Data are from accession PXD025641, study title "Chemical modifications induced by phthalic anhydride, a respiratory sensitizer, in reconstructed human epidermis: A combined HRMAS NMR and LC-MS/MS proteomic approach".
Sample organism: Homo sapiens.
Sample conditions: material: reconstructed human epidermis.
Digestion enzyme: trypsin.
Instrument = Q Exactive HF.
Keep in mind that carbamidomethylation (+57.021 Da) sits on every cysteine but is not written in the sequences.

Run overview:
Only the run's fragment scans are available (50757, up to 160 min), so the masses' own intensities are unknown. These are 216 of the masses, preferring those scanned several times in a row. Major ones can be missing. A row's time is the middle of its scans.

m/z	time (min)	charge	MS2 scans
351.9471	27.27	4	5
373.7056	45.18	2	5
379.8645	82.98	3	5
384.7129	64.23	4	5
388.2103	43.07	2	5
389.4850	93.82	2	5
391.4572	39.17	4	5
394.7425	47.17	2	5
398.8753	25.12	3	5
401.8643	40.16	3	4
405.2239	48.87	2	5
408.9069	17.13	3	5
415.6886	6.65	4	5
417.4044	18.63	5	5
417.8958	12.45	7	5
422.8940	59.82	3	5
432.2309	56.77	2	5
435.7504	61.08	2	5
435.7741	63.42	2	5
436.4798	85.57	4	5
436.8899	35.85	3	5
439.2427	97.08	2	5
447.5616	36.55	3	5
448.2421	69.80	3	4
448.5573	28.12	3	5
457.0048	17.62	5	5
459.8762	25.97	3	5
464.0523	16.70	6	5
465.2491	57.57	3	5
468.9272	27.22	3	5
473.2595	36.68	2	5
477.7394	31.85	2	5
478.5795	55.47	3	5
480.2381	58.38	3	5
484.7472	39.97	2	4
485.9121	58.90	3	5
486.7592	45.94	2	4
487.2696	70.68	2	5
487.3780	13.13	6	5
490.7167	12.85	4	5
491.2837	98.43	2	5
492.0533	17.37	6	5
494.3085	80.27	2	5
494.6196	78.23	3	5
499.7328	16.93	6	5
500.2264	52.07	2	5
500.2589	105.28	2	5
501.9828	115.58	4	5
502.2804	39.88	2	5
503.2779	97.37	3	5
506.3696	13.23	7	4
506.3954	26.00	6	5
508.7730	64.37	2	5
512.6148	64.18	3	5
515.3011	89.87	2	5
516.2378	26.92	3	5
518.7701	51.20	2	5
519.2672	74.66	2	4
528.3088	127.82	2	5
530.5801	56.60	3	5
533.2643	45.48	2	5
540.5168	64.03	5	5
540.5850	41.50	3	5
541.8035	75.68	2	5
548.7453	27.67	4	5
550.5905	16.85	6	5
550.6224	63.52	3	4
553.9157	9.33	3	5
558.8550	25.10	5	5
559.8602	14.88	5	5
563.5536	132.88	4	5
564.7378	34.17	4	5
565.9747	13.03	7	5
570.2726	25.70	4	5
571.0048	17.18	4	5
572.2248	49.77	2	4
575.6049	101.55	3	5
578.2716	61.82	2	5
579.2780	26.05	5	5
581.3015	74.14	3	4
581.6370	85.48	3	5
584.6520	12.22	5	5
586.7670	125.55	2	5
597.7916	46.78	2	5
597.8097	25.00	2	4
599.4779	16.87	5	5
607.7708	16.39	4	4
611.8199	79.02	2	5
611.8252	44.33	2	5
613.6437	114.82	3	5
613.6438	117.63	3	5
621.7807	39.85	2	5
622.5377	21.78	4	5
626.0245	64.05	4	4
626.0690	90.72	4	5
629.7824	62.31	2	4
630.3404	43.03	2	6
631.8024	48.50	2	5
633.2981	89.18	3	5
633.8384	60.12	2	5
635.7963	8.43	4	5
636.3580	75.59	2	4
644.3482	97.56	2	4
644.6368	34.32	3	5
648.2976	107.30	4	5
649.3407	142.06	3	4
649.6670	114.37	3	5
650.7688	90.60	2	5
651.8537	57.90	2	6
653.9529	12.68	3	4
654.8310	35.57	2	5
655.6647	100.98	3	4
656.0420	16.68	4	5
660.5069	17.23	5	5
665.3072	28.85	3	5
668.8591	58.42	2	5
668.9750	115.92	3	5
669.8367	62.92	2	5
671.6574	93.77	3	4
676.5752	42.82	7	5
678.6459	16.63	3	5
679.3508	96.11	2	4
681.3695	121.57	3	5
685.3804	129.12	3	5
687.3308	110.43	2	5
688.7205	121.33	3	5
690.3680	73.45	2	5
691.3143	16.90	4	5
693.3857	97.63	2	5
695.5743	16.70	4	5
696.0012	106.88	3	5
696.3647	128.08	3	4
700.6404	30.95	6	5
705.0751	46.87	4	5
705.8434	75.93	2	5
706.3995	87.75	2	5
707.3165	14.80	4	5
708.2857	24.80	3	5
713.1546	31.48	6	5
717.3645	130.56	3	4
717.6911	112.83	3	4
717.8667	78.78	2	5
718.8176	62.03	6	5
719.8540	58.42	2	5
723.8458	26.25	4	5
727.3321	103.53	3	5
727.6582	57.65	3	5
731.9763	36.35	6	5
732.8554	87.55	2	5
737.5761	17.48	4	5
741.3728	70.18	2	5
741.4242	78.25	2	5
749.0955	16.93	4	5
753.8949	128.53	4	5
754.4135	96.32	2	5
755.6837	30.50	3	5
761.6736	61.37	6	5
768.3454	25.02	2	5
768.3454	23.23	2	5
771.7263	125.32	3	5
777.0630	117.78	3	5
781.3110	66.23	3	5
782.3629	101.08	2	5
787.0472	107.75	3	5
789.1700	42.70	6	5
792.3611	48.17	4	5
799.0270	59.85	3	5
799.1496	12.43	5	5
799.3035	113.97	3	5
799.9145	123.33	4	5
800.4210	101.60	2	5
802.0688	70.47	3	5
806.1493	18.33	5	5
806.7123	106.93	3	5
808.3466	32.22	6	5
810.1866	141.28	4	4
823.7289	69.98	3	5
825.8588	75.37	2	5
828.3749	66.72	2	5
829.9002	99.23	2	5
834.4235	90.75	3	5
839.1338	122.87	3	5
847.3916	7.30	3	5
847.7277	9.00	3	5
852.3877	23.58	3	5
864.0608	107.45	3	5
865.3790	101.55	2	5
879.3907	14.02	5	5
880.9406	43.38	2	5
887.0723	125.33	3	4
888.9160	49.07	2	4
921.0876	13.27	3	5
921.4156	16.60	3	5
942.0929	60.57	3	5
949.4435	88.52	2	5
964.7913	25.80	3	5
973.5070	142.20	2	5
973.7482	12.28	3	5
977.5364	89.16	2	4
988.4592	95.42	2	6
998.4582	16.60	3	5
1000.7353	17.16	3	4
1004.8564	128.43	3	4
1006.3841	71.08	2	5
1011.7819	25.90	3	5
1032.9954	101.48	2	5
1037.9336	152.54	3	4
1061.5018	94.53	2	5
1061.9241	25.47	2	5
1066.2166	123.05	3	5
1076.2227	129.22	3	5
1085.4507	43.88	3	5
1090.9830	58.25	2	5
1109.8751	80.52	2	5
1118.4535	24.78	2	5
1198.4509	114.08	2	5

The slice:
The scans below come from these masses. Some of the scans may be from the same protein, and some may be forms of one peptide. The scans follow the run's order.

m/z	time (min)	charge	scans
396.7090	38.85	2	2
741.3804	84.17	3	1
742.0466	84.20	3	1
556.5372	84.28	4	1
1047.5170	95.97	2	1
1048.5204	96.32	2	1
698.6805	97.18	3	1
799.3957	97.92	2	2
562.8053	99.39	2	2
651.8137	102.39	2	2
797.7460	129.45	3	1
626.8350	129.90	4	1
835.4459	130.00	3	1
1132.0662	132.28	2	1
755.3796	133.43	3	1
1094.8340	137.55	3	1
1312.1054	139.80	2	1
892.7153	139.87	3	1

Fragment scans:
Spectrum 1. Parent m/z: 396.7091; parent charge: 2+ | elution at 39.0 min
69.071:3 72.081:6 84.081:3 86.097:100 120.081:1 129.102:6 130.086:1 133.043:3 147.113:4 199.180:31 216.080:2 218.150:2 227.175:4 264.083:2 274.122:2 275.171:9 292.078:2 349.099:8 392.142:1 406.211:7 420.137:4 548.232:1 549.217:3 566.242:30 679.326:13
Peptide call: IICMGAK, very strong, 99%
From: Gamma-glutamylcyclotransferase (GGCT, O75223)
Ions assigned: 84.081 = K-NH3 immonium, 86.097 = L/I immonium, 129.102 = y1-H2O, 130.086 = y1-NH3, 133.043 = C(cam) immonium, 147.113 = y1, 199.180 = a2, 218.150 = y2, 227.175 = b2, 264.083 = internal-CM-CO, 274.122 = internal-IC, 275.171 = y3, 292.078 = internal-CM, 349.099 = internal-CMG, 406.211 = y4, 420.137 = internal-CMGA, 549.217 = y5-NH3, 566.242 = y5, 679.326 = y6

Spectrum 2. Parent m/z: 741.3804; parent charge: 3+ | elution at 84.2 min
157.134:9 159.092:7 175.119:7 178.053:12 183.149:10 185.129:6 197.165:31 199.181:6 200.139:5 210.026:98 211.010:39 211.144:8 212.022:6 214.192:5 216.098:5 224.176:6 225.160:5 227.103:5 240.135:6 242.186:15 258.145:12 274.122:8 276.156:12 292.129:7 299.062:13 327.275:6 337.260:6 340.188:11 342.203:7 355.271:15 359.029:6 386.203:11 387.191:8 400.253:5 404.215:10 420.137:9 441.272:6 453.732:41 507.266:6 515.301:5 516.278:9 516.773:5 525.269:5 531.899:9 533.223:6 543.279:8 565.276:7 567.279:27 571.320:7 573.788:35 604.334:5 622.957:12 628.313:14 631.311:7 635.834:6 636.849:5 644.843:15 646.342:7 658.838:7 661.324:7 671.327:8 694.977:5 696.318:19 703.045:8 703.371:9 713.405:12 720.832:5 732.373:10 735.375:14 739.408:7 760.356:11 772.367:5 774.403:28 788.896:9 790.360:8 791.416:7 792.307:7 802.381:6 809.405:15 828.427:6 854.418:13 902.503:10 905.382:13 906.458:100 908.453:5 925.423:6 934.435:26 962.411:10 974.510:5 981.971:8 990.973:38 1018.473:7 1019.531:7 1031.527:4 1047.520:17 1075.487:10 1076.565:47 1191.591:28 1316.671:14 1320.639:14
Peptide call: KIICMGAKEN(deam)GLPLEYQEK, very strong, 99%
From: Gamma-glutamylcyclotransferase (GGCT, O75223)
Ions assigned: 183.149 = internal-LP-CO, 200.139 = internal-AK, 211.144 = internal-LP, 214.192 = a2, 224.176 = b2-H2O, 225.160 = b2-NH3, 242.186 = b2, 258.145 = y2-H2O, 274.122 = internal-IC, 276.156 = y2, 292.129 = internal-YQ, 327.275 = a3, 337.260 = b3-H2O, 340.188 = internal-PLE, 355.271 = b3, 386.203 = y3-H2O, 387.191 = y3-NH3, 404.215 = y3, 420.137 = internal-CMGA, 453.732 = y7^2, 507.266 = b9-H2O^2, 515.301 = b4, 516.278 = b9^2, 565.276 = b10-NH3^2, 567.279 = y4, 573.788 = b10^2, 631.311 = internal-PLEYQ, 646.342 = b5, 658.838 = b12^2, 696.318 = y5, 703.371 = b6, 735.375 = prec-H2O^3, 760.356 = internal-PLEYQE, 774.403 = b7, 788.896 = y14^2, 809.405 = y6, 828.427 = b15^2, 854.418 = y15^2, 902.503 = b8, 906.458 = y7, 925.423 = y16-H2O^2, 934.435 = y16^2, 981.971 = y17-H2O^2, 990.973 = y17^2, 1019.531 = y8, 1031.527 = b9, 1047.520 = y18^2, 1076.565 = y9, 1191.591 = y10, 1316.671 = b12, 1320.639 = y11

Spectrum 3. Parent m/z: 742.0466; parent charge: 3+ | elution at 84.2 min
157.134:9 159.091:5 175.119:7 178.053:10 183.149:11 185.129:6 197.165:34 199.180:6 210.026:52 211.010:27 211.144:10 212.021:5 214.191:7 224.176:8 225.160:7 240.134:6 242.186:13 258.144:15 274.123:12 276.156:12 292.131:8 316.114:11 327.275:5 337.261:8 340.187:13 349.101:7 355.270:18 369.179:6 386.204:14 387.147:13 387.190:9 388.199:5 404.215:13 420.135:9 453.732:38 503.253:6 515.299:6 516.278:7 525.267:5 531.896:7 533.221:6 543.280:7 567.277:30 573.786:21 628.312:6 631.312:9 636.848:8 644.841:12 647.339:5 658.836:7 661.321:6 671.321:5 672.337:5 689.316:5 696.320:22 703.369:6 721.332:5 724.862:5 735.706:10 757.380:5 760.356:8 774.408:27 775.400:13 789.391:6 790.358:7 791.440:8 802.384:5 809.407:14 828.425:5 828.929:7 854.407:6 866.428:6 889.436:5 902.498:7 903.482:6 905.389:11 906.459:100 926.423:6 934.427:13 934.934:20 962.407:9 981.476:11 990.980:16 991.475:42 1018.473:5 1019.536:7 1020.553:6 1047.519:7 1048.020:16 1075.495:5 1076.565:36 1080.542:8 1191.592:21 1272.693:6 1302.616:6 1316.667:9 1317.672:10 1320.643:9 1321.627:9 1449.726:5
Peptide call: KIICMGAKEN(deam)GLPLEYQEK selected as M+2, strong, 90%
From: Gamma-glutamylcyclotransferase (GGCT, O75223)
Ions assigned: 183.149 = internal-LP-CO, 211.144 = internal-LP, 214.191 = a2, 224.176 = b2-H2O, 225.160 = b2-NH3, 242.186 = b2, 258.144 = y2-H2O, 274.123 = internal-IC, 276.156 = y2, 292.131 = internal-YQ, 327.275 = a3, 337.261 = b3-H2O, 340.187 = internal-PLE, 349.101 = internal-CMG, 355.270 = b3, 386.204 = y3-H2O, 387.190 = y3-NH3, 388.199 = internal-MGAK, 404.215 = y3, 420.135 = internal-CMGA, 453.732 = y7^2, 503.253 = internal-PLEY, 515.299 = b4, 516.278 = b9^2, 567.277 = y4, 573.786 = b10^2, 631.312 = internal-PLEYQ, 658.836 = b12^2, 696.320 = y5, 703.369 = b6, 724.862 = y12^2, 735.706 = prec-NH3^3, 757.380 = b7-NH3, 760.356 = internal-PLEYQE, 774.408 = b7, 809.407 = y6, 828.425 = b15^2, 828.929 = b15^2 isotope, 854.407 = y15^2, 889.436 = y7-NH3, 902.498 = b8, 906.459 = y7, 934.427 = y16^2, 934.934 = y16^2 isotope, 990.980 = y17^2, 991.475 = y17^2 isotope, 1019.536 = y8, 1047.519 = y18^2, 1048.020 = y18^2 isotope, 1076.565 = y9, 1191.592 = y10, 1302.616 = y11-H2O, 1316.667 = b12, 1317.672 = b12 isotope, 1320.643 = y11

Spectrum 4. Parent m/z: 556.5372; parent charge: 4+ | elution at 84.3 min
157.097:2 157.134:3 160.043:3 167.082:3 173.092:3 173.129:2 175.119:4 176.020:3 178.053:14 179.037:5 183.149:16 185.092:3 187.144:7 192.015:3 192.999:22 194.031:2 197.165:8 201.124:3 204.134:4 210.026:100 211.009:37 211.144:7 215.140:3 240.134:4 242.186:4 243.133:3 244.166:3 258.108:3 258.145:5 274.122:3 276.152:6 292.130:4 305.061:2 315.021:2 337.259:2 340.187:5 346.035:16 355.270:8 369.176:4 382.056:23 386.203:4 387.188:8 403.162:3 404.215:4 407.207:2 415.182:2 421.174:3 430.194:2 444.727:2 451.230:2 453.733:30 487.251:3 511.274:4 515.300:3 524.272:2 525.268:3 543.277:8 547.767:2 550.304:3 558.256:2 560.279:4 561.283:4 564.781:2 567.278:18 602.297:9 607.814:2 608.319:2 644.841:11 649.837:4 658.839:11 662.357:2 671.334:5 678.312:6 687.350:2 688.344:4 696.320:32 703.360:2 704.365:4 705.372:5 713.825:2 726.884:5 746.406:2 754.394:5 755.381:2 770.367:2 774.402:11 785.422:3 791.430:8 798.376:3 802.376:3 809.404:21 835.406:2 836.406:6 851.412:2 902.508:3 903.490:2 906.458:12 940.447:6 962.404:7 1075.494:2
Peptide call: KIICMGAKEN(deam)GLPLEYQEK selected as M+1, strong, 90%
From: Gamma-glutamylcyclotransferase (GGCT, O75223)
Ions assigned: 242.186 = b2, 258.145 = y2-H2O, 337.259 = b3-H2O, 340.187 = internal-PLE, 355.270 = b3, 386.203 = y3-H2O, 387.188 = y3-NH3, 403.162 = internal-EYQ-H2O, 404.215 = y3, 415.182 = internal-EN(deam)GL, 421.174 = internal-EYQ, 430.194 = internal-KEN(deam)G, 444.727 = y7-H2O^2, 453.733 = y7^2, 515.300 = b4, 564.781 = b10-H2O^2, 567.278 = y4, 602.297 = b11^2, 649.837 = b12-H2O^2, 658.839 = b12^2, 678.312 = y5-H2O, 696.320 = y5, 703.360 = b6, 704.365 = b6 isotope, 746.406 = a7, 774.402 = b7, 809.404 = y6, 906.458 = y7

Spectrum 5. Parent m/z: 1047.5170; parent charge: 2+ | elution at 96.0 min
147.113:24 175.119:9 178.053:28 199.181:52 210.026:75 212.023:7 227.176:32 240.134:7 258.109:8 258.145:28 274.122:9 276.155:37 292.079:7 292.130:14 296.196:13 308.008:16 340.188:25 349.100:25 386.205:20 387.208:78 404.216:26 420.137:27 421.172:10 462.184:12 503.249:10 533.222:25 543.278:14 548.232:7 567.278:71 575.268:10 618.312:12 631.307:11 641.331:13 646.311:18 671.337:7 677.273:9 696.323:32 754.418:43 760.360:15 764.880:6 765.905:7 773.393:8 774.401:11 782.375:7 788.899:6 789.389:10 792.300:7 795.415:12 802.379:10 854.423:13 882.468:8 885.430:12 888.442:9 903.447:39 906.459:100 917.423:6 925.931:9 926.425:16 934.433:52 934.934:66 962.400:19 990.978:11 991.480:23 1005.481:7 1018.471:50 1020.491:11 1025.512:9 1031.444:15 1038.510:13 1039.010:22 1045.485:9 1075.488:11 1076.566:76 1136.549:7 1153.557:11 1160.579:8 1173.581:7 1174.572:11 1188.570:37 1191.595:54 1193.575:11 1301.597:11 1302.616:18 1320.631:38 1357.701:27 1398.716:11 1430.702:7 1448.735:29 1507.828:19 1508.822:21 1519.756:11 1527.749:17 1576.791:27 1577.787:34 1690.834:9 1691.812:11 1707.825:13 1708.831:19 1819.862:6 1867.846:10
Relative to scan 2, the neutral mass is about 128.10 Da lighter. The peaks in common include scan 2's y7, y9, y10, y11, y14^2, y15^2, y16^2 and y17^2. Moved by the same mass: that scan's b3 to 227.176 (b2 here), b4 to 387.208 (b3 here), b6 to 575.268 (b5 here), b7 to 646.311 (b6 here), b8 to 774.401 (b7 here).
Peptide call: IICMGAKEN(deam)GLPLEYQEK, very strong, 99%
From: Gamma-glutamylcyclotransferase (GGCT, O75223)
Ions assigned: 147.113 = y1, 199.181 = a2, 227.176 = b2, 258.109 = internal-QE, 258.145 = y2-H2O, 274.122 = internal-IC, 276.155 = y2, 292.079 = internal-CM, 292.130 = internal-YQ, 340.188 = internal-PLE, 349.100 = internal-CMG, 386.205 = y3-H2O, 387.208 = b3, 404.216 = y3, 420.137 = internal-CMGA, 421.172 = internal-EYQ, 462.184 = internal-ICMG, 503.249 = internal-PLEY, 567.278 = y4, 575.268 = b5, 618.312 = a6, 631.307 = internal-PLEYQ, 646.311 = b6, 696.323 = y5, 774.401 = b7, 788.899 = y14^2, 854.423 = y15^2, 885.430 = b8-H2O, 888.442 = y7-H2O, 903.447 = b8, 906.459 = y7, 925.931 = y16-NH3^2, 926.425 = y16-NH3^2 isotope, 934.433 = y16^2, 934.934 = y16^2 isotope, 990.978 = y17^2, 991.480 = y17^2 isotope, 1018.471 = b9, 1038.510 = prec-H2O^2, 1039.010 = prec-NH3^2, 1075.488 = b10, 1076.566 = y9, 1160.579 = a11, 1173.581 = y10-H2O, 1174.572 = y10-NH3, 1188.570 = b11, 1191.595 = y10, 1302.616 = y11-H2O, 1320.631 = y11, 1398.716 = b13, 1448.735 = y12, 1519.756 = y13, 1527.749 = b14, 1576.791 = y14, 1577.787 = y14 isotope, 1690.834 = b15, 1707.825 = y15, 1708.831 = y15 isotope, 1867.846 = y16

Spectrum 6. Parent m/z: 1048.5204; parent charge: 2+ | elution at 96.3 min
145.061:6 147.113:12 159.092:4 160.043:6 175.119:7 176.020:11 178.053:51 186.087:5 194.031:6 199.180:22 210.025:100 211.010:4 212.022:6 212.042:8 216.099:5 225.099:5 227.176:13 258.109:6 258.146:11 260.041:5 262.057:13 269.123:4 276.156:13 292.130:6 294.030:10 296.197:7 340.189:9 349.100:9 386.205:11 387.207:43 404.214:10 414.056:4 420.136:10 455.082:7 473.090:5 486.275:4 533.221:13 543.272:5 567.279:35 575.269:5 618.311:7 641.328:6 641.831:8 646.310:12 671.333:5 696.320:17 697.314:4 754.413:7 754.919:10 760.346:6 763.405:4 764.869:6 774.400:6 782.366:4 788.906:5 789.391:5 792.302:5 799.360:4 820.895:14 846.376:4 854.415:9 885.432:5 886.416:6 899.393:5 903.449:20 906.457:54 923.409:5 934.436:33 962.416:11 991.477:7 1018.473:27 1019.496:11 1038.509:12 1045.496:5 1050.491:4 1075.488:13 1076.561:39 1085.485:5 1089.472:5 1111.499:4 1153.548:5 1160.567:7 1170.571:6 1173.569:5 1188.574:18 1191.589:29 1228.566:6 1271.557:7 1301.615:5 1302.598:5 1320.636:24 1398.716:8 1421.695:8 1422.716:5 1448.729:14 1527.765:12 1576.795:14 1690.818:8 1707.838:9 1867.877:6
Peptide call: IICMGAKEN(deam)GLPLEYQEK selected as M+2, strong, 90%
From: Gamma-glutamylcyclotransferase (GGCT, O75223)
Ions assigned: 147.113 = y1, 199.180 = a2, 227.176 = b2, 258.109 = internal-QE, 258.146 = y2-H2O, 276.156 = y2, 292.130 = internal-YQ, 340.189 = internal-PLE, 349.100 = internal-CMG, 386.205 = y3-H2O, 387.207 = b3, 404.214 = y3, 420.136 = internal-CMGA, 567.279 = y4, 575.269 = b5, 618.311 = a6, 646.310 = b6, 696.320 = y5, 774.400 = b7, 788.906 = y14^2, 854.415 = y15^2, 885.432 = b8-H2O, 886.416 = b8-NH3, 903.449 = b8, 906.457 = y7, 934.436 = y16^2, 1018.473 = b9, 1038.509 = prec-H2O^2, 1075.488 = b10, 1076.561 = y9, 1170.571 = b11-H2O, 1173.569 = y10-H2O, 1188.574 = b11, 1191.589 = y10, 1320.636 = y11, 1398.716 = b13, 1448.729 = y12, 1527.765 = b14, 1576.795 = y14, 1690.818 = b15, 1707.838 = y15, 1867.877 = y16

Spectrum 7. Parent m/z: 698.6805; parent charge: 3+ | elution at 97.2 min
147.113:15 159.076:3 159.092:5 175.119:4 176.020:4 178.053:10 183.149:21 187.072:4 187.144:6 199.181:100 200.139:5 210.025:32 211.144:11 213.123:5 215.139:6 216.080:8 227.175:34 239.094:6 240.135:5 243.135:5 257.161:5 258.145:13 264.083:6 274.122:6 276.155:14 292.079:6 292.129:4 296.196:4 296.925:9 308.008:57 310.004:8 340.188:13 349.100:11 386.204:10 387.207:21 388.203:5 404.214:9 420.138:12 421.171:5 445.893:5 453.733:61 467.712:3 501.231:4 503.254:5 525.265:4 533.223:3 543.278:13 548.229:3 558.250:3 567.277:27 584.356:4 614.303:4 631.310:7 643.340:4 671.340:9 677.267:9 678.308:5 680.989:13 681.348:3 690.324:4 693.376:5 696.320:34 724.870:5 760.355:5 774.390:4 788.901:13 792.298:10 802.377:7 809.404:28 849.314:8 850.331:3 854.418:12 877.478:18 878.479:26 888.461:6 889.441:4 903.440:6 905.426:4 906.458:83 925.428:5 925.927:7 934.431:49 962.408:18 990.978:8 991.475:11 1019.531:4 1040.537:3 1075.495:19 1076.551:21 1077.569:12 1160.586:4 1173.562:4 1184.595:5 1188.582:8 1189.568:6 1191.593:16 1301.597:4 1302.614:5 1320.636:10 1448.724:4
Same neutral mass as scan 5, at another charge. Shared peaks include scan 5's y9, y10, y11, y12, y14^2, y15^2, y16^2 and y17^2.
Peptide call: IICMGAKEN(deam)GLPLEYQEK, very strong, 99%
From: Gamma-glutamylcyclotransferase (GGCT, O75223)
Ions assigned: 147.113 = y1, 183.149 = internal-LP-CO, 199.181 = a2, 200.139 = internal-AK, 211.144 = internal-LP, 215.139 = internal-LE-CO, 227.175 = b2, 243.135 = internal-LE, 257.161 = internal-GAK, 258.145 = y2-H2O, 264.083 = internal-CM-CO, 274.122 = internal-IC, 276.155 = y2, 292.079 = internal-CM, 292.129 = internal-YQ, 340.188 = internal-PLE, 349.100 = internal-CMG, 386.204 = y3-H2O, 387.207 = b3, 388.203 = internal-MGAK, 404.214 = y3, 420.138 = internal-CMGA, 421.171 = internal-EYQ, 453.733 = y7^2, 501.231 = b9-NH3^2, 503.254 = internal-PLEY, 567.277 = y4, 631.310 = internal-PLEYQ, 678.308 = y5-H2O, 696.320 = y5, 724.870 = y12^2, 760.355 = internal-PLEYQE, 774.390 = b7, 788.901 = y14^2, 809.404 = y6, 854.418 = y15^2, 889.441 = y7-NH3, 903.440 = b8, 906.458 = y7, 925.428 = y16-H2O^2, 925.927 = y16-NH3^2, 934.431 = y16^2, 990.978 = y17^2, 991.475 = y17^2 isotope, 1019.531 = y8, 1075.495 = b10, 1076.551 = y9, 1160.586 = a11, 1188.582 = b11, 1191.593 = y10, 1302.614 = y11-H2O, 1320.636 = y11, 1448.724 = y12

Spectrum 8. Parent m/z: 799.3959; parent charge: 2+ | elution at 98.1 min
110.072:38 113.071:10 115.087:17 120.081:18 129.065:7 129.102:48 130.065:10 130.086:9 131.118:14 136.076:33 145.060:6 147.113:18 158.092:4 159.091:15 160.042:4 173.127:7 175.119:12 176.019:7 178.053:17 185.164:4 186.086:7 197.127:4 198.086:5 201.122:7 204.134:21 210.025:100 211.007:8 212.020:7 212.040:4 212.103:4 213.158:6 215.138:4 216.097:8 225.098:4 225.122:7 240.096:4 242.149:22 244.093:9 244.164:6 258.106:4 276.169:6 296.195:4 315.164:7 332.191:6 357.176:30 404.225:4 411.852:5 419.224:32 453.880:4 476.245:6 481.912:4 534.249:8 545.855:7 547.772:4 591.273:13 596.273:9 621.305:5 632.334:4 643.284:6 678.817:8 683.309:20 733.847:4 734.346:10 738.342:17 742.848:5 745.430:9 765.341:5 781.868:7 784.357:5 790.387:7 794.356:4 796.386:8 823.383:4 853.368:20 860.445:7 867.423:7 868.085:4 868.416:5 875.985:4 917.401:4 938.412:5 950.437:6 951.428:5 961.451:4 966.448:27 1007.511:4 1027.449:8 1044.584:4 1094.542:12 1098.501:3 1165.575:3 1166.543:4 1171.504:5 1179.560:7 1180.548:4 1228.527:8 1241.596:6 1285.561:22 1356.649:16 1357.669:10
Peptide call: LQDFKLDFGN(deam)SQGK, very strong, 99%
From: Gamma-glutamylcyclotransferase (GGCT, O75223)
Ions assigned: 120.081 = F immonium, 129.102 = y1-H2O, 130.086 = y1-NH3, 147.113 = y1, 204.134 = y2, 225.122 = b2-NH3, 242.149 = b2, 315.164 = y3-NH3, 332.191 = y3, 357.176 = b3, 419.224 = y4, 534.249 = y5, 547.772 = y10^2, 591.273 = y6, 621.305 = y11^2, 632.334 = b5, 678.817 = y12^2, 733.847 = y13-H2O^2, 734.346 = y13-NH3^2, 738.342 = y7, 742.848 = y13^2, 745.430 = b6, 790.387 = prec-H2O^2, 853.368 = y8, 860.445 = b7, 966.448 = y9, 1007.511 = b8, 1094.542 = y10, 1179.560 = b10, 1241.596 = y11, 1356.649 = y12

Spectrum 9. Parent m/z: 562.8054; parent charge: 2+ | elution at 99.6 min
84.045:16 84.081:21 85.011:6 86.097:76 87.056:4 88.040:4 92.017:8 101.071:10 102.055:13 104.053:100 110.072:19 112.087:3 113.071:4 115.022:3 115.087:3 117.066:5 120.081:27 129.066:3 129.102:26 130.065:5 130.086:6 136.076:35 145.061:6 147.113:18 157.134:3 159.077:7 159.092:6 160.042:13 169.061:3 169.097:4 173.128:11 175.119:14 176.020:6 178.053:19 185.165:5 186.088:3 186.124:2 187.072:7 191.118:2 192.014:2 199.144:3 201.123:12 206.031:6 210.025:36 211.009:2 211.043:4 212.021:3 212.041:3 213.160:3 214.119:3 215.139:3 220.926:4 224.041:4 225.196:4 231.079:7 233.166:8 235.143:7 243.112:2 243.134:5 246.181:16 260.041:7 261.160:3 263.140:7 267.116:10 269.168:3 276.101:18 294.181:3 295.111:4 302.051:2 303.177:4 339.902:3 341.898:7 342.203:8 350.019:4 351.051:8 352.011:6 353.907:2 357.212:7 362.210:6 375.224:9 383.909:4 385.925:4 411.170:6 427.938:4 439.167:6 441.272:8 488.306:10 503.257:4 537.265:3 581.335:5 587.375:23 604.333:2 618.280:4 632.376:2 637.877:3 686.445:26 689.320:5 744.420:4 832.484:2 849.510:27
Peptide call: SGMYVVIEVK, very strong, 99%
From: Gamma-glutamylcyclotransferase (GGCT, O75223)
Ions assigned: 84.045 = E-H2O immonium, 84.081 = K-NH3 immonium, 86.097 = L/I immonium, 102.055 = E immonium, 104.053 = M immonium, 117.066 = a2, 129.102 = y1-H2O, 130.086 = y1-NH3, 136.076 = Y immonium, 145.061 = b2, 147.113 = y1, 185.165 = internal-VI-CO, 199.144 = internal-VV, 213.160 = internal-VI, 215.139 = internal-IE-CO, 235.143 = internal-YV-CO, 243.134 = internal-IE, 246.181 = y2, 263.140 = internal-YV, 267.116 = internal-MY-CO, 276.101 = b3, 295.111 = internal-MY, 342.203 = internal-VIE, 357.212 = y3-H2O, 362.210 = internal-YVV, 375.224 = y3, 411.170 = a4, 439.167 = b4, 441.272 = internal-VVIE, 488.306 = y4, 587.375 = y5, 686.445 = y6, 832.484 = y7-NH3, 849.510 = y7

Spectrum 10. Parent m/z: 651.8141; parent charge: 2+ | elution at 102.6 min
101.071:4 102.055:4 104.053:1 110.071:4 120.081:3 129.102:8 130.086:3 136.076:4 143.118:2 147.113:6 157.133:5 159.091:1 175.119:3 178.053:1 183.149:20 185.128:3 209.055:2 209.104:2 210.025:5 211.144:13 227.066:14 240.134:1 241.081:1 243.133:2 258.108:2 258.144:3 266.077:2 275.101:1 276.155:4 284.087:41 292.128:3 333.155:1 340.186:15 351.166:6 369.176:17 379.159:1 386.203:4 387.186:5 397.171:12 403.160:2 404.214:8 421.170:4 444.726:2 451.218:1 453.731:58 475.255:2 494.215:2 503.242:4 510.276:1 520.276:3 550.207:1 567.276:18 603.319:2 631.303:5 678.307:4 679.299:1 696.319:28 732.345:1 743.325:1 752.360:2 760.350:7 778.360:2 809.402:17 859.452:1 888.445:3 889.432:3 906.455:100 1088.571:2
Against scan 5, the neutral mass is about 791.41 Da lighter. Recurring here: that scan's y1, y2, y3, y4, y5 and y7. Moved by the same mass: scan 5's b9 to 227.066 (b2 here), b10 to 284.087 (b3 here), b11 to 397.171 (b4 here).
Peptide call: EN(-nh3)GLPLEYQEK, moderate, 75%; else something else, very weak, 25%
From: Gamma-glutamylcyclotransferase (GGCT, O75223), if the peptide is right
Ions assigned: 101.071 = Q immonium, 102.055 = a1, 129.102 = y1-H2O, 130.086 = y1-NH3, 136.076 = Y immonium, 147.113 = y1, 183.149 = internal-LP-CO, 209.055 = b2-H2O, 211.144 = internal-LP, 227.066 = b2, 243.133 = internal-LE, 258.108 = internal-QE, 258.144 = y2-H2O, 266.077 = b3-H2O, 276.155 = y2, 284.087 = b3, 292.128 = internal-YQ, 340.186 = internal-PLE, 369.176 = a4, 379.159 = b4-H2O, 386.203 = y3-H2O, 387.186 = y3-NH3, 397.171 = b4, 403.160 = internal-EYQ-H2O, 404.214 = y3, 421.170 = internal-EYQ, 444.726 = y7-H2O^2, 453.731 = y7^2, 510.276 = y8^2, 567.276 = y4, 631.303 = internal-PLEYQ, 678.307 = y5-H2O, 696.319 = y5, 760.350 = internal-PLEYQE, 809.402 = y6, 888.445 = y7-H2O, 889.432 = y7-NH3, 906.455 = y7

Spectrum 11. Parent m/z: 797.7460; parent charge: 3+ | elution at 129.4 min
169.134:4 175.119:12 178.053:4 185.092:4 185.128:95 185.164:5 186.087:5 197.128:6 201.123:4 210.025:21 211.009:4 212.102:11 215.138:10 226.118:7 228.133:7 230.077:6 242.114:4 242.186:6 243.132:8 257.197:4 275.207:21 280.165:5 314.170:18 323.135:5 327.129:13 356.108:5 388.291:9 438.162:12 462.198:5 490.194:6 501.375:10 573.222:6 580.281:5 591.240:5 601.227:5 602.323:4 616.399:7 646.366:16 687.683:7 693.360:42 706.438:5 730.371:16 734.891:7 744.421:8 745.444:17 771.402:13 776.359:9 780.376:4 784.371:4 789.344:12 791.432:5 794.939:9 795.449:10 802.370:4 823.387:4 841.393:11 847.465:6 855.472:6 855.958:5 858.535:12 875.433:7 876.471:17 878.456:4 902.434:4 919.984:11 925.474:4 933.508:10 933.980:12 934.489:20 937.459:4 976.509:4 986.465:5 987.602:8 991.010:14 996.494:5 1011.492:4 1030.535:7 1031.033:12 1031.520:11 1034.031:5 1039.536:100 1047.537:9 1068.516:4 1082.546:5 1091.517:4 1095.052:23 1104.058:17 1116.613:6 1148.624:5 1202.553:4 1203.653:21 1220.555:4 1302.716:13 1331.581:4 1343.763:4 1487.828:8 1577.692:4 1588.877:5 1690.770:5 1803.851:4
Peptide call: AIEPNDYTGKVSEEIEDIIKK, very strong, 99%
From: Gamma-glutamylcyclotransferase (GGCT, O75223)
Ions assigned: 185.128 = b2, 212.102 = internal-PN, 215.138 = internal-IE-CO, 230.077 = internal-ND, 242.186 = internal-IK, 243.132 = internal-IE, 257.197 = y2-H2O, 275.207 = y2, 314.170 = b3, 327.129 = internal-PND, 388.291 = y3, 490.194 = internal-PNDY, 501.375 = y4, 591.240 = internal-PNDYT, 602.323 = y10^2, 616.399 = y5, 693.360 = y18^3, 744.421 = y13^2, 745.444 = y6, 794.939 = y14^2, 858.535 = y7, 876.471 = y15^2, 925.474 = y16-NH3^2, 933.980 = y16^2, 934.489 = y16^2 isotope, 991.010 = y17^2, 1030.535 = y18-H2O^2, 1031.033 = y18-NH3^2, 1039.536 = y18^2, 1095.052 = y19-H2O^2, 1104.058 = y19^2, 1116.613 = y9, 1203.653 = y10, 1302.716 = y11, 1487.828 = y13, 1588.877 = y14

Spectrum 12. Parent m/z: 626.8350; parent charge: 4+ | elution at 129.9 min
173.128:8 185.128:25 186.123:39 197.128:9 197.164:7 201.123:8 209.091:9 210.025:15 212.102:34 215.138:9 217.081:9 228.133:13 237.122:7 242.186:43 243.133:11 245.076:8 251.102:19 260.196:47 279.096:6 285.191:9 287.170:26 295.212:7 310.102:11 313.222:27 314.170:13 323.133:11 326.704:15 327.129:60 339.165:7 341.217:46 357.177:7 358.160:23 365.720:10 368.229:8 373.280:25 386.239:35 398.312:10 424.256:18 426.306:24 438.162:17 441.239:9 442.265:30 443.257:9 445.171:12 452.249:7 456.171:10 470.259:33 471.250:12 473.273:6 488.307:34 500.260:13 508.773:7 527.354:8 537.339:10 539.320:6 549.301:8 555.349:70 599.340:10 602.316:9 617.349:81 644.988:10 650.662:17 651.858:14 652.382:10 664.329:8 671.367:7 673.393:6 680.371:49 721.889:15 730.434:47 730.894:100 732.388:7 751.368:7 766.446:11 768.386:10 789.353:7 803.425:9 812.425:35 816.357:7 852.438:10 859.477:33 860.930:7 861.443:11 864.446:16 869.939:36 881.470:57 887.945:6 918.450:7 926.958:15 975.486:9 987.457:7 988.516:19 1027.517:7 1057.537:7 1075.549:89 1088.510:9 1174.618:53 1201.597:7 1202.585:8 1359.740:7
Peptide call: LKAIEPNDYTGKVSEEIEDIIK, very strong, 99%
From: Gamma-glutamylcyclotransferase (GGCT, O75223)
Ions assigned: 185.128 = internal-AI, 186.123 = internal-GK, 212.102 = internal-PN, 215.138 = internal-IE-CO, 217.081 = internal-SE, 242.186 = b2, 243.133 = internal-IE, 245.076 = internal-ED, 251.102 = internal-DY-CO, 260.196 = y2, 279.096 = internal-DY, 285.191 = internal-GKV, 287.170 = internal-TGK, 295.212 = b3-H2O, 313.222 = b3, 314.170 = internal-AIE, 326.704 = b6^2, 327.129 = internal-PND, 358.160 = internal-IED, 365.720 = y6^2, 373.280 = y3, 386.239 = internal-TGKV, 398.312 = a4, 426.306 = b4, 441.239 = b8^2, 442.265 = internal-KAIE, 456.171 = internal-EPND, 488.307 = y4, 527.354 = a5, 537.339 = b5-H2O, 555.349 = b5, 599.340 = y5-H2O, 617.349 = y5, 650.662 = y17^3, 651.858 = y11^2, 671.367 = y12-H2O^2, 680.371 = y12^2, 721.889 = y13-H2O^2, 730.434 = y6, 730.894 = y13^2, 766.446 = b7, 803.425 = y14-H2O^2, 812.425 = y14^2, 859.477 = y7, 860.930 = y15-H2O^2, 864.446 = b8-NH3, 869.939 = y15^2, 881.470 = b8, 887.945 = b16^2, 918.450 = y16-NH3^2, 926.958 = y16^2, 975.486 = y17^2, 988.516 = y8, 1057.537 = y9-H2O, 1075.549 = y9, 1174.618 = y10, 1359.740 = y12

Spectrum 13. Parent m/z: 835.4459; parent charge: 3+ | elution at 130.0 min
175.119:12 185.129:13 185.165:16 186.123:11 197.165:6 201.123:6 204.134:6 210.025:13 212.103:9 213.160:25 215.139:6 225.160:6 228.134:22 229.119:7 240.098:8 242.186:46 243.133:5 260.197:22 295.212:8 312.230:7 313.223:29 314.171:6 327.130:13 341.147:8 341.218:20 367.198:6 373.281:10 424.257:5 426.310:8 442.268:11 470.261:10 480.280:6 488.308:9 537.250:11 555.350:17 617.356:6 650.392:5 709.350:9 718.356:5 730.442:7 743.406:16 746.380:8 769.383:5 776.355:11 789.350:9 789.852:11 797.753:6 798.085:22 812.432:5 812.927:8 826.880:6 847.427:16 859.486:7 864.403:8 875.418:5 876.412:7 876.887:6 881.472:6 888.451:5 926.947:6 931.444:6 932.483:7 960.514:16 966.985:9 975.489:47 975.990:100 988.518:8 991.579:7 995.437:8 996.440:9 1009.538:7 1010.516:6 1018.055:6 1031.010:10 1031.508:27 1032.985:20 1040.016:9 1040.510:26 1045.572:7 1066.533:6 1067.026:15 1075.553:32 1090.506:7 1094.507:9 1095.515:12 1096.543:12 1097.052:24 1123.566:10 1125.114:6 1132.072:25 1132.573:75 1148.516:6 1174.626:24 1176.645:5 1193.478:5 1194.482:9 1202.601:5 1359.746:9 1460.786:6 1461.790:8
The same neutral mass as scan 12, in a different charge state and at about the same time. The peaks in common include scan 12's y7, y8, y9, y10, y12, y14^2, y16^2 and y17^2.
Peptide call: LKAIEPNDYTGKVSEEIEDIIK, very strong, 99%
From: Gamma-glutamylcyclotransferase (GGCT, O75223)
Ions assigned: 225.160 = b2-NH3, 242.186 = b2, 260.197 = y2, 295.212 = b3-H2O, 313.223 = b3, 314.171 = internal-AIE, 327.130 = internal-PND, 341.147 = internal-EPN, 373.281 = y3, 426.310 = b4, 442.268 = internal-KAIE, 488.308 = y4, 555.350 = b5, 617.356 = y5, 730.442 = y6, 797.753 = y21^3, 812.432 = y14^2, 812.927 = y14^2 isotope, 859.486 = y7, 881.472 = b8, 926.947 = y16^2, 966.985 = y17-NH3^2, 975.489 = y17^2, 975.990 = y17^2 isotope, 988.518 = y8, 1031.010 = y18-H2O^2, 1031.508 = y18-NH3^2, 1040.016 = y18^2, 1066.533 = b19^2, 1067.026 = b19^2 isotope, 1075.553 = y9, 1096.543 = y19^2, 1097.052 = y19^2 isotope, 1123.566 = y20-NH3^2, 1132.072 = y20^2, 1174.626 = y10, 1202.601 = b11, 1359.746 = y12, 1460.786 = y13, 1461.790 = y13 isotope

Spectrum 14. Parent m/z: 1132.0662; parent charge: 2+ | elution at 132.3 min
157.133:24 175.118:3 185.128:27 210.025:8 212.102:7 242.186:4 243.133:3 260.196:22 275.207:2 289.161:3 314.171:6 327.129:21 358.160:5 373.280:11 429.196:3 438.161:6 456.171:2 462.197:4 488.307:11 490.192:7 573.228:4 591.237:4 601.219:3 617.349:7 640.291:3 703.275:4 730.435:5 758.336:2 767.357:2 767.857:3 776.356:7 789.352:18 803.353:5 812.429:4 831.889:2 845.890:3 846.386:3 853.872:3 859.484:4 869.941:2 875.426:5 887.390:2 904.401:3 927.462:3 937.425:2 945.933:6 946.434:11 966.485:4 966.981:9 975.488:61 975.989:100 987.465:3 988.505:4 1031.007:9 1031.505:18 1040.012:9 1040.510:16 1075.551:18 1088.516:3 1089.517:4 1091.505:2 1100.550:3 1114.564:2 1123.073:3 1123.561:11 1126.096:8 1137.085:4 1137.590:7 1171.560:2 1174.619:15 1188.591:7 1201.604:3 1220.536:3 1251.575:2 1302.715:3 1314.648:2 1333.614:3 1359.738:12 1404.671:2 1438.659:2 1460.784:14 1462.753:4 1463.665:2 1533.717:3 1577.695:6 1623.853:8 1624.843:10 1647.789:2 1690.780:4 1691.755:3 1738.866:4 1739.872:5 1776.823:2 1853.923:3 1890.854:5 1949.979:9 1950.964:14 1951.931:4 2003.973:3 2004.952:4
Relative to scan 11, this peptide measures about 128.10 Da lighter. Shared peaks include scan 11's b2 and b3. Shifted by that mass: that scan's y3 to 260.196 (y2 here), y4 to 373.280 (y3 here), y5 to 488.307 (y4 here), y6 to 617.349 (y5 here), y7 to 730.435 (y6 here).
Peptide call: AIEPNDYTGKVSEEIEDIIK, very strong, 99%
From: Gamma-glutamylcyclotransferase (GGCT, O75223)
Ions assigned: 157.133 = a2, 185.128 = b2, 212.102 = internal-PN, 242.186 = y2-H2O, 243.133 = internal-IE, 260.196 = y2, 314.171 = b3, 327.129 = internal-PND, 358.160 = internal-IED, 373.280 = y3, 456.171 = internal-EPND, 488.307 = y4, 490.192 = internal-PNDY, 591.237 = internal-PNDYT, 617.349 = y5, 640.291 = b6, 730.435 = y6, 767.357 = b14^2, 767.857 = b14^2 isotope, 803.353 = b7, 812.429 = y14^2, 859.484 = y7, 869.941 = y15^2, 887.390 = b8-NH3, 904.401 = b8, 937.425 = b17-NH3^2, 945.933 = b17^2, 946.434 = b17^2 isotope, 966.485 = y17-H2O^2, 966.981 = y17-NH3^2, 975.488 = y17^2, 975.989 = y17^2 isotope, 988.505 = y8, 1031.007 = y18-H2O^2, 1031.505 = y18-NH3^2, 1040.012 = y18^2, 1040.510 = y18^2 isotope, 1075.551 = y9, 1089.517 = b10, 1123.073 = prec-H2O^2, 1123.561 = prec-NH3^2, 1171.560 = b11-NH3, 1174.619 = y10, 1188.591 = b11, 1302.715 = y11, 1359.738 = y12, 1404.671 = b13, 1460.784 = y13, 1533.717 = b14, 1623.853 = y14, 1624.843 = y14 isotope, 1738.866 = y15, 1739.872 = y15 isotope, 1890.854 = b17, 1949.979 = y17

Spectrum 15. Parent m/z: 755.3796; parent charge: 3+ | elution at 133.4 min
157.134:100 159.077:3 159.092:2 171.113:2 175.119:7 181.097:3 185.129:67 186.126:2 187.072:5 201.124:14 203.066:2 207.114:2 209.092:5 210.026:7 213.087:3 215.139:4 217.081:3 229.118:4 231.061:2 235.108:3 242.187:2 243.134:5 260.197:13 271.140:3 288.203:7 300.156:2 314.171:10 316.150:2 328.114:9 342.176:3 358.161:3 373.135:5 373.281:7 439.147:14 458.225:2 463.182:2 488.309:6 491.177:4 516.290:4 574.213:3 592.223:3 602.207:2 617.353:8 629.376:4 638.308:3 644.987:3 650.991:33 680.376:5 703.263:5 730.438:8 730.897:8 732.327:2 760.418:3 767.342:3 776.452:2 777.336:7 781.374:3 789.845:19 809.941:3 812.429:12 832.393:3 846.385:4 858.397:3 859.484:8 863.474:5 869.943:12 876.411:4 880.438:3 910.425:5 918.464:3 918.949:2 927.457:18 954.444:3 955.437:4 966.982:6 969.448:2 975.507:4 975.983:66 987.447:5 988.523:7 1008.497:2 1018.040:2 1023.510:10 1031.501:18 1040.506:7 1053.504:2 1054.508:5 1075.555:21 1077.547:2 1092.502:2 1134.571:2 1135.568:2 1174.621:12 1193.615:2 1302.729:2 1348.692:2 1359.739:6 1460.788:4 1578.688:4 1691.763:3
Relative to scan 14, the neutral mass is about 1.00 Da heavier. Recurring here: scan 14's y8, y9, y10, y11, y12, y13, y14^2 and y15^2. Shifted by that mass, divided by the ion's charge: that scan's y17^2 to 975.983, y18^2 to 1040.506.
Peptide call: AIEPN(deam)DYTGKVSEEIEDIIK, very strong, 99%
From: Gamma-glutamylcyclotransferase (GGCT, O75223)
Ions assigned: 157.134 = a2, 159.077 = internal-TG, 185.129 = b2, 186.126 = internal-GK, 201.124 = internal-DI-CO, 203.066 = internal-N(deam)D-CO, 213.087 = internal-PN(deam), 215.139 = internal-IE-CO, 217.081 = internal-SE, 229.118 = internal-DI, 231.061 = internal-N(deam)D, 242.187 = y2-H2O, 243.134 = internal-IE, 260.197 = y2, 314.171 = b3, 316.150 = internal-VSE, 328.114 = internal-PN(deam)D, 358.161 = internal-IED, 373.281 = y3, 488.309 = y4, 491.177 = internal-PN(deam)DY, 592.223 = internal-PN(deam)DYT, 617.353 = y5, 650.991 = y17^3, 680.376 = y12^2, 730.438 = y6, 730.897 = y13^2, 812.429 = y14^2, 859.484 = y7, 869.943 = y15^2, 918.949 = y16-NH3^2, 927.457 = y16^2, 966.982 = y17-H2O^2, 975.983 = y17^2, 988.523 = y8, 1031.501 = y18-H2O^2, 1040.506 = y18^2, 1075.555 = y9, 1174.621 = y10, 1302.729 = y11, 1359.739 = y12, 1460.788 = y13

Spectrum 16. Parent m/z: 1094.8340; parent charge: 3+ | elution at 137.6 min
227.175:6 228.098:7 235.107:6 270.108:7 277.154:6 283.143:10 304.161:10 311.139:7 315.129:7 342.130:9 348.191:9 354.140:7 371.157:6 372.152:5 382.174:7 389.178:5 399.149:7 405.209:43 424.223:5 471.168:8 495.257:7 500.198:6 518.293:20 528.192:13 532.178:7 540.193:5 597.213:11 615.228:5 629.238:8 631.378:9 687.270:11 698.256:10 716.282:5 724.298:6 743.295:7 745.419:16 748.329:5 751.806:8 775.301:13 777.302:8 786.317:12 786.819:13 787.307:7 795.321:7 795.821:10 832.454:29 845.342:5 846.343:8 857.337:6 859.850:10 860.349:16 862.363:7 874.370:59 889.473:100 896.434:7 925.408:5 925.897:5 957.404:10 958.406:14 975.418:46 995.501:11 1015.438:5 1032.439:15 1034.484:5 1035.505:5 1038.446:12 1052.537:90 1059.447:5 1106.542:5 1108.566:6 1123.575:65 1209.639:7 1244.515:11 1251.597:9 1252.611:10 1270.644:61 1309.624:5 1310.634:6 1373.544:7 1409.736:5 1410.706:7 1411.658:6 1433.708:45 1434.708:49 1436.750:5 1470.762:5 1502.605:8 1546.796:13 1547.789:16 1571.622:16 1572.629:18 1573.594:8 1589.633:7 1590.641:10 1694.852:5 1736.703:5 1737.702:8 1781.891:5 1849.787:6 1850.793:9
Peptide call: (ac)-ANSGCKDVTGPDEESFLYFAYGSNLLTER, very strong, 99%
From: Gamma-glutamylcyclotransferase (GGCT, O75223)
Ions assigned: 227.175 = internal-LL, 228.098 = b2, 235.107 = internal-SF, 270.108 = internal-GPD, 277.154 = internal-LY, 283.143 = internal-YF-CO, 304.161 = y2, 311.139 = internal-YF, 315.129 = b3, 342.130 = internal-PDE, 348.191 = internal-SFL, 354.140 = b4-H2O, 371.157 = internal-TGPD, 372.152 = b4, 382.174 = internal-YFA, 399.149 = internal-GPDE, 405.209 = y3, 424.223 = internal-FLY, 495.257 = internal-LYFA, 518.293 = y4, 532.178 = b5, 631.378 = y5, 743.295 = b14-NH3^2, 745.419 = y6, 751.806 = b14^2, 775.301 = b7, 786.317 = b15-H2O^2, 786.819 = b15-H2O^2 isotope, 795.321 = b15^2, 795.821 = b15^2 isotope, 832.454 = y7, 857.337 = b8-NH3, 859.850 = b16-H2O^2, 860.349 = b16-NH3^2, 874.370 = b8, 889.473 = y8, 925.408 = b17^2, 957.404 = b9-H2O, 975.418 = b9, 1032.439 = b10, 1035.505 = y9-NH3, 1052.537 = y9, 1106.542 = y10-NH3, 1123.575 = y10, 1244.515 = b12, 1270.644 = y11, 1433.708 = y12, 1434.708 = y12 isotope, 1502.605 = b14, 1546.796 = y13, 1547.789 = y13 isotope, 1571.622 = b15-H2O, 1572.629 = b15-H2O isotope, 1589.633 = b15, 1590.641 = b15 isotope, 1736.703 = b16, 1737.702 = b16 isotope, 1849.787 = b17, 1850.793 = b17 isotope

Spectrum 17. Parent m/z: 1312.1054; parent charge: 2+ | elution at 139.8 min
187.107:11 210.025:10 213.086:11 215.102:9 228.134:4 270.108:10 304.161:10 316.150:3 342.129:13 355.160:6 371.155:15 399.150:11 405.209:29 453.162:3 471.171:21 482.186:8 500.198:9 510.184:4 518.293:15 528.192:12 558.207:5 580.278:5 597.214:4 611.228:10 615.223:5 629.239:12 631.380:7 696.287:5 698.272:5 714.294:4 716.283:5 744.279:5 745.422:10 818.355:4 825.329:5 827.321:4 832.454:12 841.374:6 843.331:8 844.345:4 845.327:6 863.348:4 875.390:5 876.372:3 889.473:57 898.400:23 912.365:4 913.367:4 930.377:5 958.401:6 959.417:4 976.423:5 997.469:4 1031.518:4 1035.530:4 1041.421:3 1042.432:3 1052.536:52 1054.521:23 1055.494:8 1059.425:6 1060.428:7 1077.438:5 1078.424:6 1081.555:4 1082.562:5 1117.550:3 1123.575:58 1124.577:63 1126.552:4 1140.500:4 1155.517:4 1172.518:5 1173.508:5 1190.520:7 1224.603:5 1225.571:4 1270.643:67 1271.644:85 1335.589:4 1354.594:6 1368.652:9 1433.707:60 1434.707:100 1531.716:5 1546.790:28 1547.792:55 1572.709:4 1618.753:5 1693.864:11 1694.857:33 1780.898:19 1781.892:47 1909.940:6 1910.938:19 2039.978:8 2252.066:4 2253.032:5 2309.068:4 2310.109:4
Relative to scan 16, this peptide measures about 659.28 Da lighter. Recurring here: that scan's y6, y7, y8, y9, y10, y11, y12 and y13. Moved by the same mass: scan 16's b14 to 843.331 (b8 here), b16 to 1077.438 (b10 here), b17 to 1190.520 (b11 here).
Peptide call: DVTGPDEESFLYFAYGSNLLTER, strong, 90%
From: Gamma-glutamylcyclotransferase (GGCT, O75223)
Ions assigned: 187.107 = a2, 215.102 = b2, 270.108 = internal-GPD, 304.161 = y2, 316.150 = b3, 342.129 = internal-PDE, 355.160 = b4-H2O, 371.155 = internal-TGPD, 399.150 = internal-GPDE, 405.209 = y3, 471.171 = internal-PDEE, 518.293 = y4, 558.207 = internal-PDEES, 631.380 = y5, 696.287 = b7-H2O, 714.294 = b7, 745.422 = y6, 825.329 = b8-H2O, 832.454 = y7, 843.331 = b8, 889.473 = y8, 912.365 = b9-H2O, 913.367 = b9-H2O isotope, 930.377 = b9, 1052.536 = y9, 1059.425 = b10-H2O, 1060.428 = b10-H2O isotope, 1077.438 = b10, 1123.575 = y10, 1124.577 = y10 isotope, 1172.518 = b11-H2O, 1190.520 = b11, 1270.643 = y11, 1271.644 = y11 isotope, 1433.707 = y12, 1434.707 = y12 isotope, 1546.790 = y13, 1693.864 = y14, 1780.898 = y15, 1909.940 = y16

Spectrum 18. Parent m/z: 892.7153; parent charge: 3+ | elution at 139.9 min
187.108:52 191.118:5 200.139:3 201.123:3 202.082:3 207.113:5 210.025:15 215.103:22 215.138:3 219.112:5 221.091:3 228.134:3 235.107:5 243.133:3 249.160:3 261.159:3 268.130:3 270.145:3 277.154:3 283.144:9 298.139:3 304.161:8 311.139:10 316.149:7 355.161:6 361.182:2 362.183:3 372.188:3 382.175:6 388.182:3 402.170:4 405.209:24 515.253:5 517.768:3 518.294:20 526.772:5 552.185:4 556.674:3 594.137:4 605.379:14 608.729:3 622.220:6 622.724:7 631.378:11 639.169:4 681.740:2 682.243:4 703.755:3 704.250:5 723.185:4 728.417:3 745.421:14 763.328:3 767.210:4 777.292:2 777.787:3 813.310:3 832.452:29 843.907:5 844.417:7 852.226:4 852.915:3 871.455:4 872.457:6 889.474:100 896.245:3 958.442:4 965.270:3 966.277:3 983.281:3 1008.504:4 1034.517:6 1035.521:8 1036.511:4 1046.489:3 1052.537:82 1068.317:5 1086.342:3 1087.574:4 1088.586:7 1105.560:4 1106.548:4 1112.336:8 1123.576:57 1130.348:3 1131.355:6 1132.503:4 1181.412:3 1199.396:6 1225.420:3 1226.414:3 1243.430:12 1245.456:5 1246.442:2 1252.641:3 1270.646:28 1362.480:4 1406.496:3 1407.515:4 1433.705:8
Relative to scan 17, the neutral mass is about 52.93 Da heavier. The peaks in common include that scan's y5, y6, y7, y8, y9, y10, y11 and y12. Moved by the same mass: scan 17's b7 to 767.210, b8 to 896.245, b10 to 1130.348, b11 to 1243.430.
Peptide call: DVTGPDEESFLYFAYGSNLLTER and an iron(III) ion in place of three protons (+52.911 Da), position not fixed by the fragments, strong, 90%
From: Gamma-glutamylcyclotransferase (GGCT, O75223)
Ions assigned: 187.108 = a2, 191.118 = internal-FA-CO, 200.139 = internal-NL-CO, 201.123 = internal-VT, 202.082 = internal-SN, 207.113 = internal-SF-CO, 215.103 = b2, 215.138 = internal-LT, 219.112 = internal-FA, 221.091 = internal-YG, 228.134 = internal-NL, 235.107 = internal-SF, 249.160 = internal-LY-CO, 261.159 = internal-FL, 277.154 = internal-LY, 283.144 = internal-YF-CO, 298.139 = b3-H2O, 304.161 = y2, 311.139 = internal-YF, 316.149 = b3, 355.161 = b4-H2O, 372.188 = internal-GSNL, 382.175 = internal-YFA, 388.182 = y3-NH3, 405.209 = y3, 517.768 = y9-H2O^2, 518.294 = y4, 526.772 = y9^2, 631.378 = y5, 745.421 = y6, 767.210 = b7, 832.452 = y7, 871.455 = y8-H2O, 889.474 = y8, 896.245 = b8, 965.270 = b9-H2O, 966.277 = b9-H2O isotope, 983.281 = b9, 1034.517 = y9-H2O, 1035.521 = y9-H2O isotope, 1052.537 = y9, 1105.560 = y10-H2O, 1106.548 = y10-NH3, 1112.336 = b10-H2O, 1123.576 = y10, 1130.348 = b10, 1225.420 = b11-H2O, 1226.414 = b11-H2O isotope, 1243.430 = b11, 1252.641 = y11-H2O, 1270.646 = y11, 1406.496 = b12, 1433.705 = y12

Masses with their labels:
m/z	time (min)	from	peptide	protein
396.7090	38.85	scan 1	IICMGAK	GGCT
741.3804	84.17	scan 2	KIICMGAKEN(deam)GLPLEYQEK	GGCT
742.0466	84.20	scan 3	KIICMGAKEN(deam)GLPLEYQEK selected as M+2	GGCT
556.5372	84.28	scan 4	KIICMGAKEN(deam)GLPLEYQEK selected as M+1	GGCT
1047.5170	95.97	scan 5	IICMGAKEN(deam)GLPLEYQEK	GGCT
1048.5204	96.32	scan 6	IICMGAKEN(deam)GLPLEYQEK selected as M+2	GGCT
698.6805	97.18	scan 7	IICMGAKEN(deam)GLPLEYQEK	GGCT
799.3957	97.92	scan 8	LQDFKLDFGN(deam)SQGK	GGCT
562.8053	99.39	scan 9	SGMYVVIEVK	GGCT
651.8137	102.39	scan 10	EN(-nh3)GLPLEYQEK (uncertain)	GGCT, if the peptide is right
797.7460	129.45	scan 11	AIEPNDYTGKVSEEIEDIIKK	GGCT
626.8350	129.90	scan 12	LKAIEPNDYTGKVSEEIEDIIK	GGCT
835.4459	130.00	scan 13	LKAIEPNDYTGKVSEEIEDIIK	GGCT
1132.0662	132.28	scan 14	AIEPNDYTGKVSEEIEDIIK	GGCT
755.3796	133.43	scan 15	AIEPN(deam)DYTGKVSEEIEDIIK	GGCT
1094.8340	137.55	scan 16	(ac)-ANSGCKDVTGPDEESFLYFAYGSNLLTER	GGCT
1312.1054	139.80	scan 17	DVTGPDEESFLYFAYGSNLLTER	GGCT
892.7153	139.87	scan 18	DVTGPDEESFLYFAYGSNLLTER plus an iron(III) ion in place of three protons (+52.911 Da), site not determined	GGCT

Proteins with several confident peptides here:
- Scans 1, 2, 3, 4, 5, 6, 7, 8, 9, 11, 12, 13, 14, 15, 16, 17 and 18: 10 peptides of Gamma-glutamylcyclotransferase (GGCT, O75223). These scans cover residues 2-30, 46-59, 102-111 and 141-182 of its 188 residues. Scan 10 may belong here too.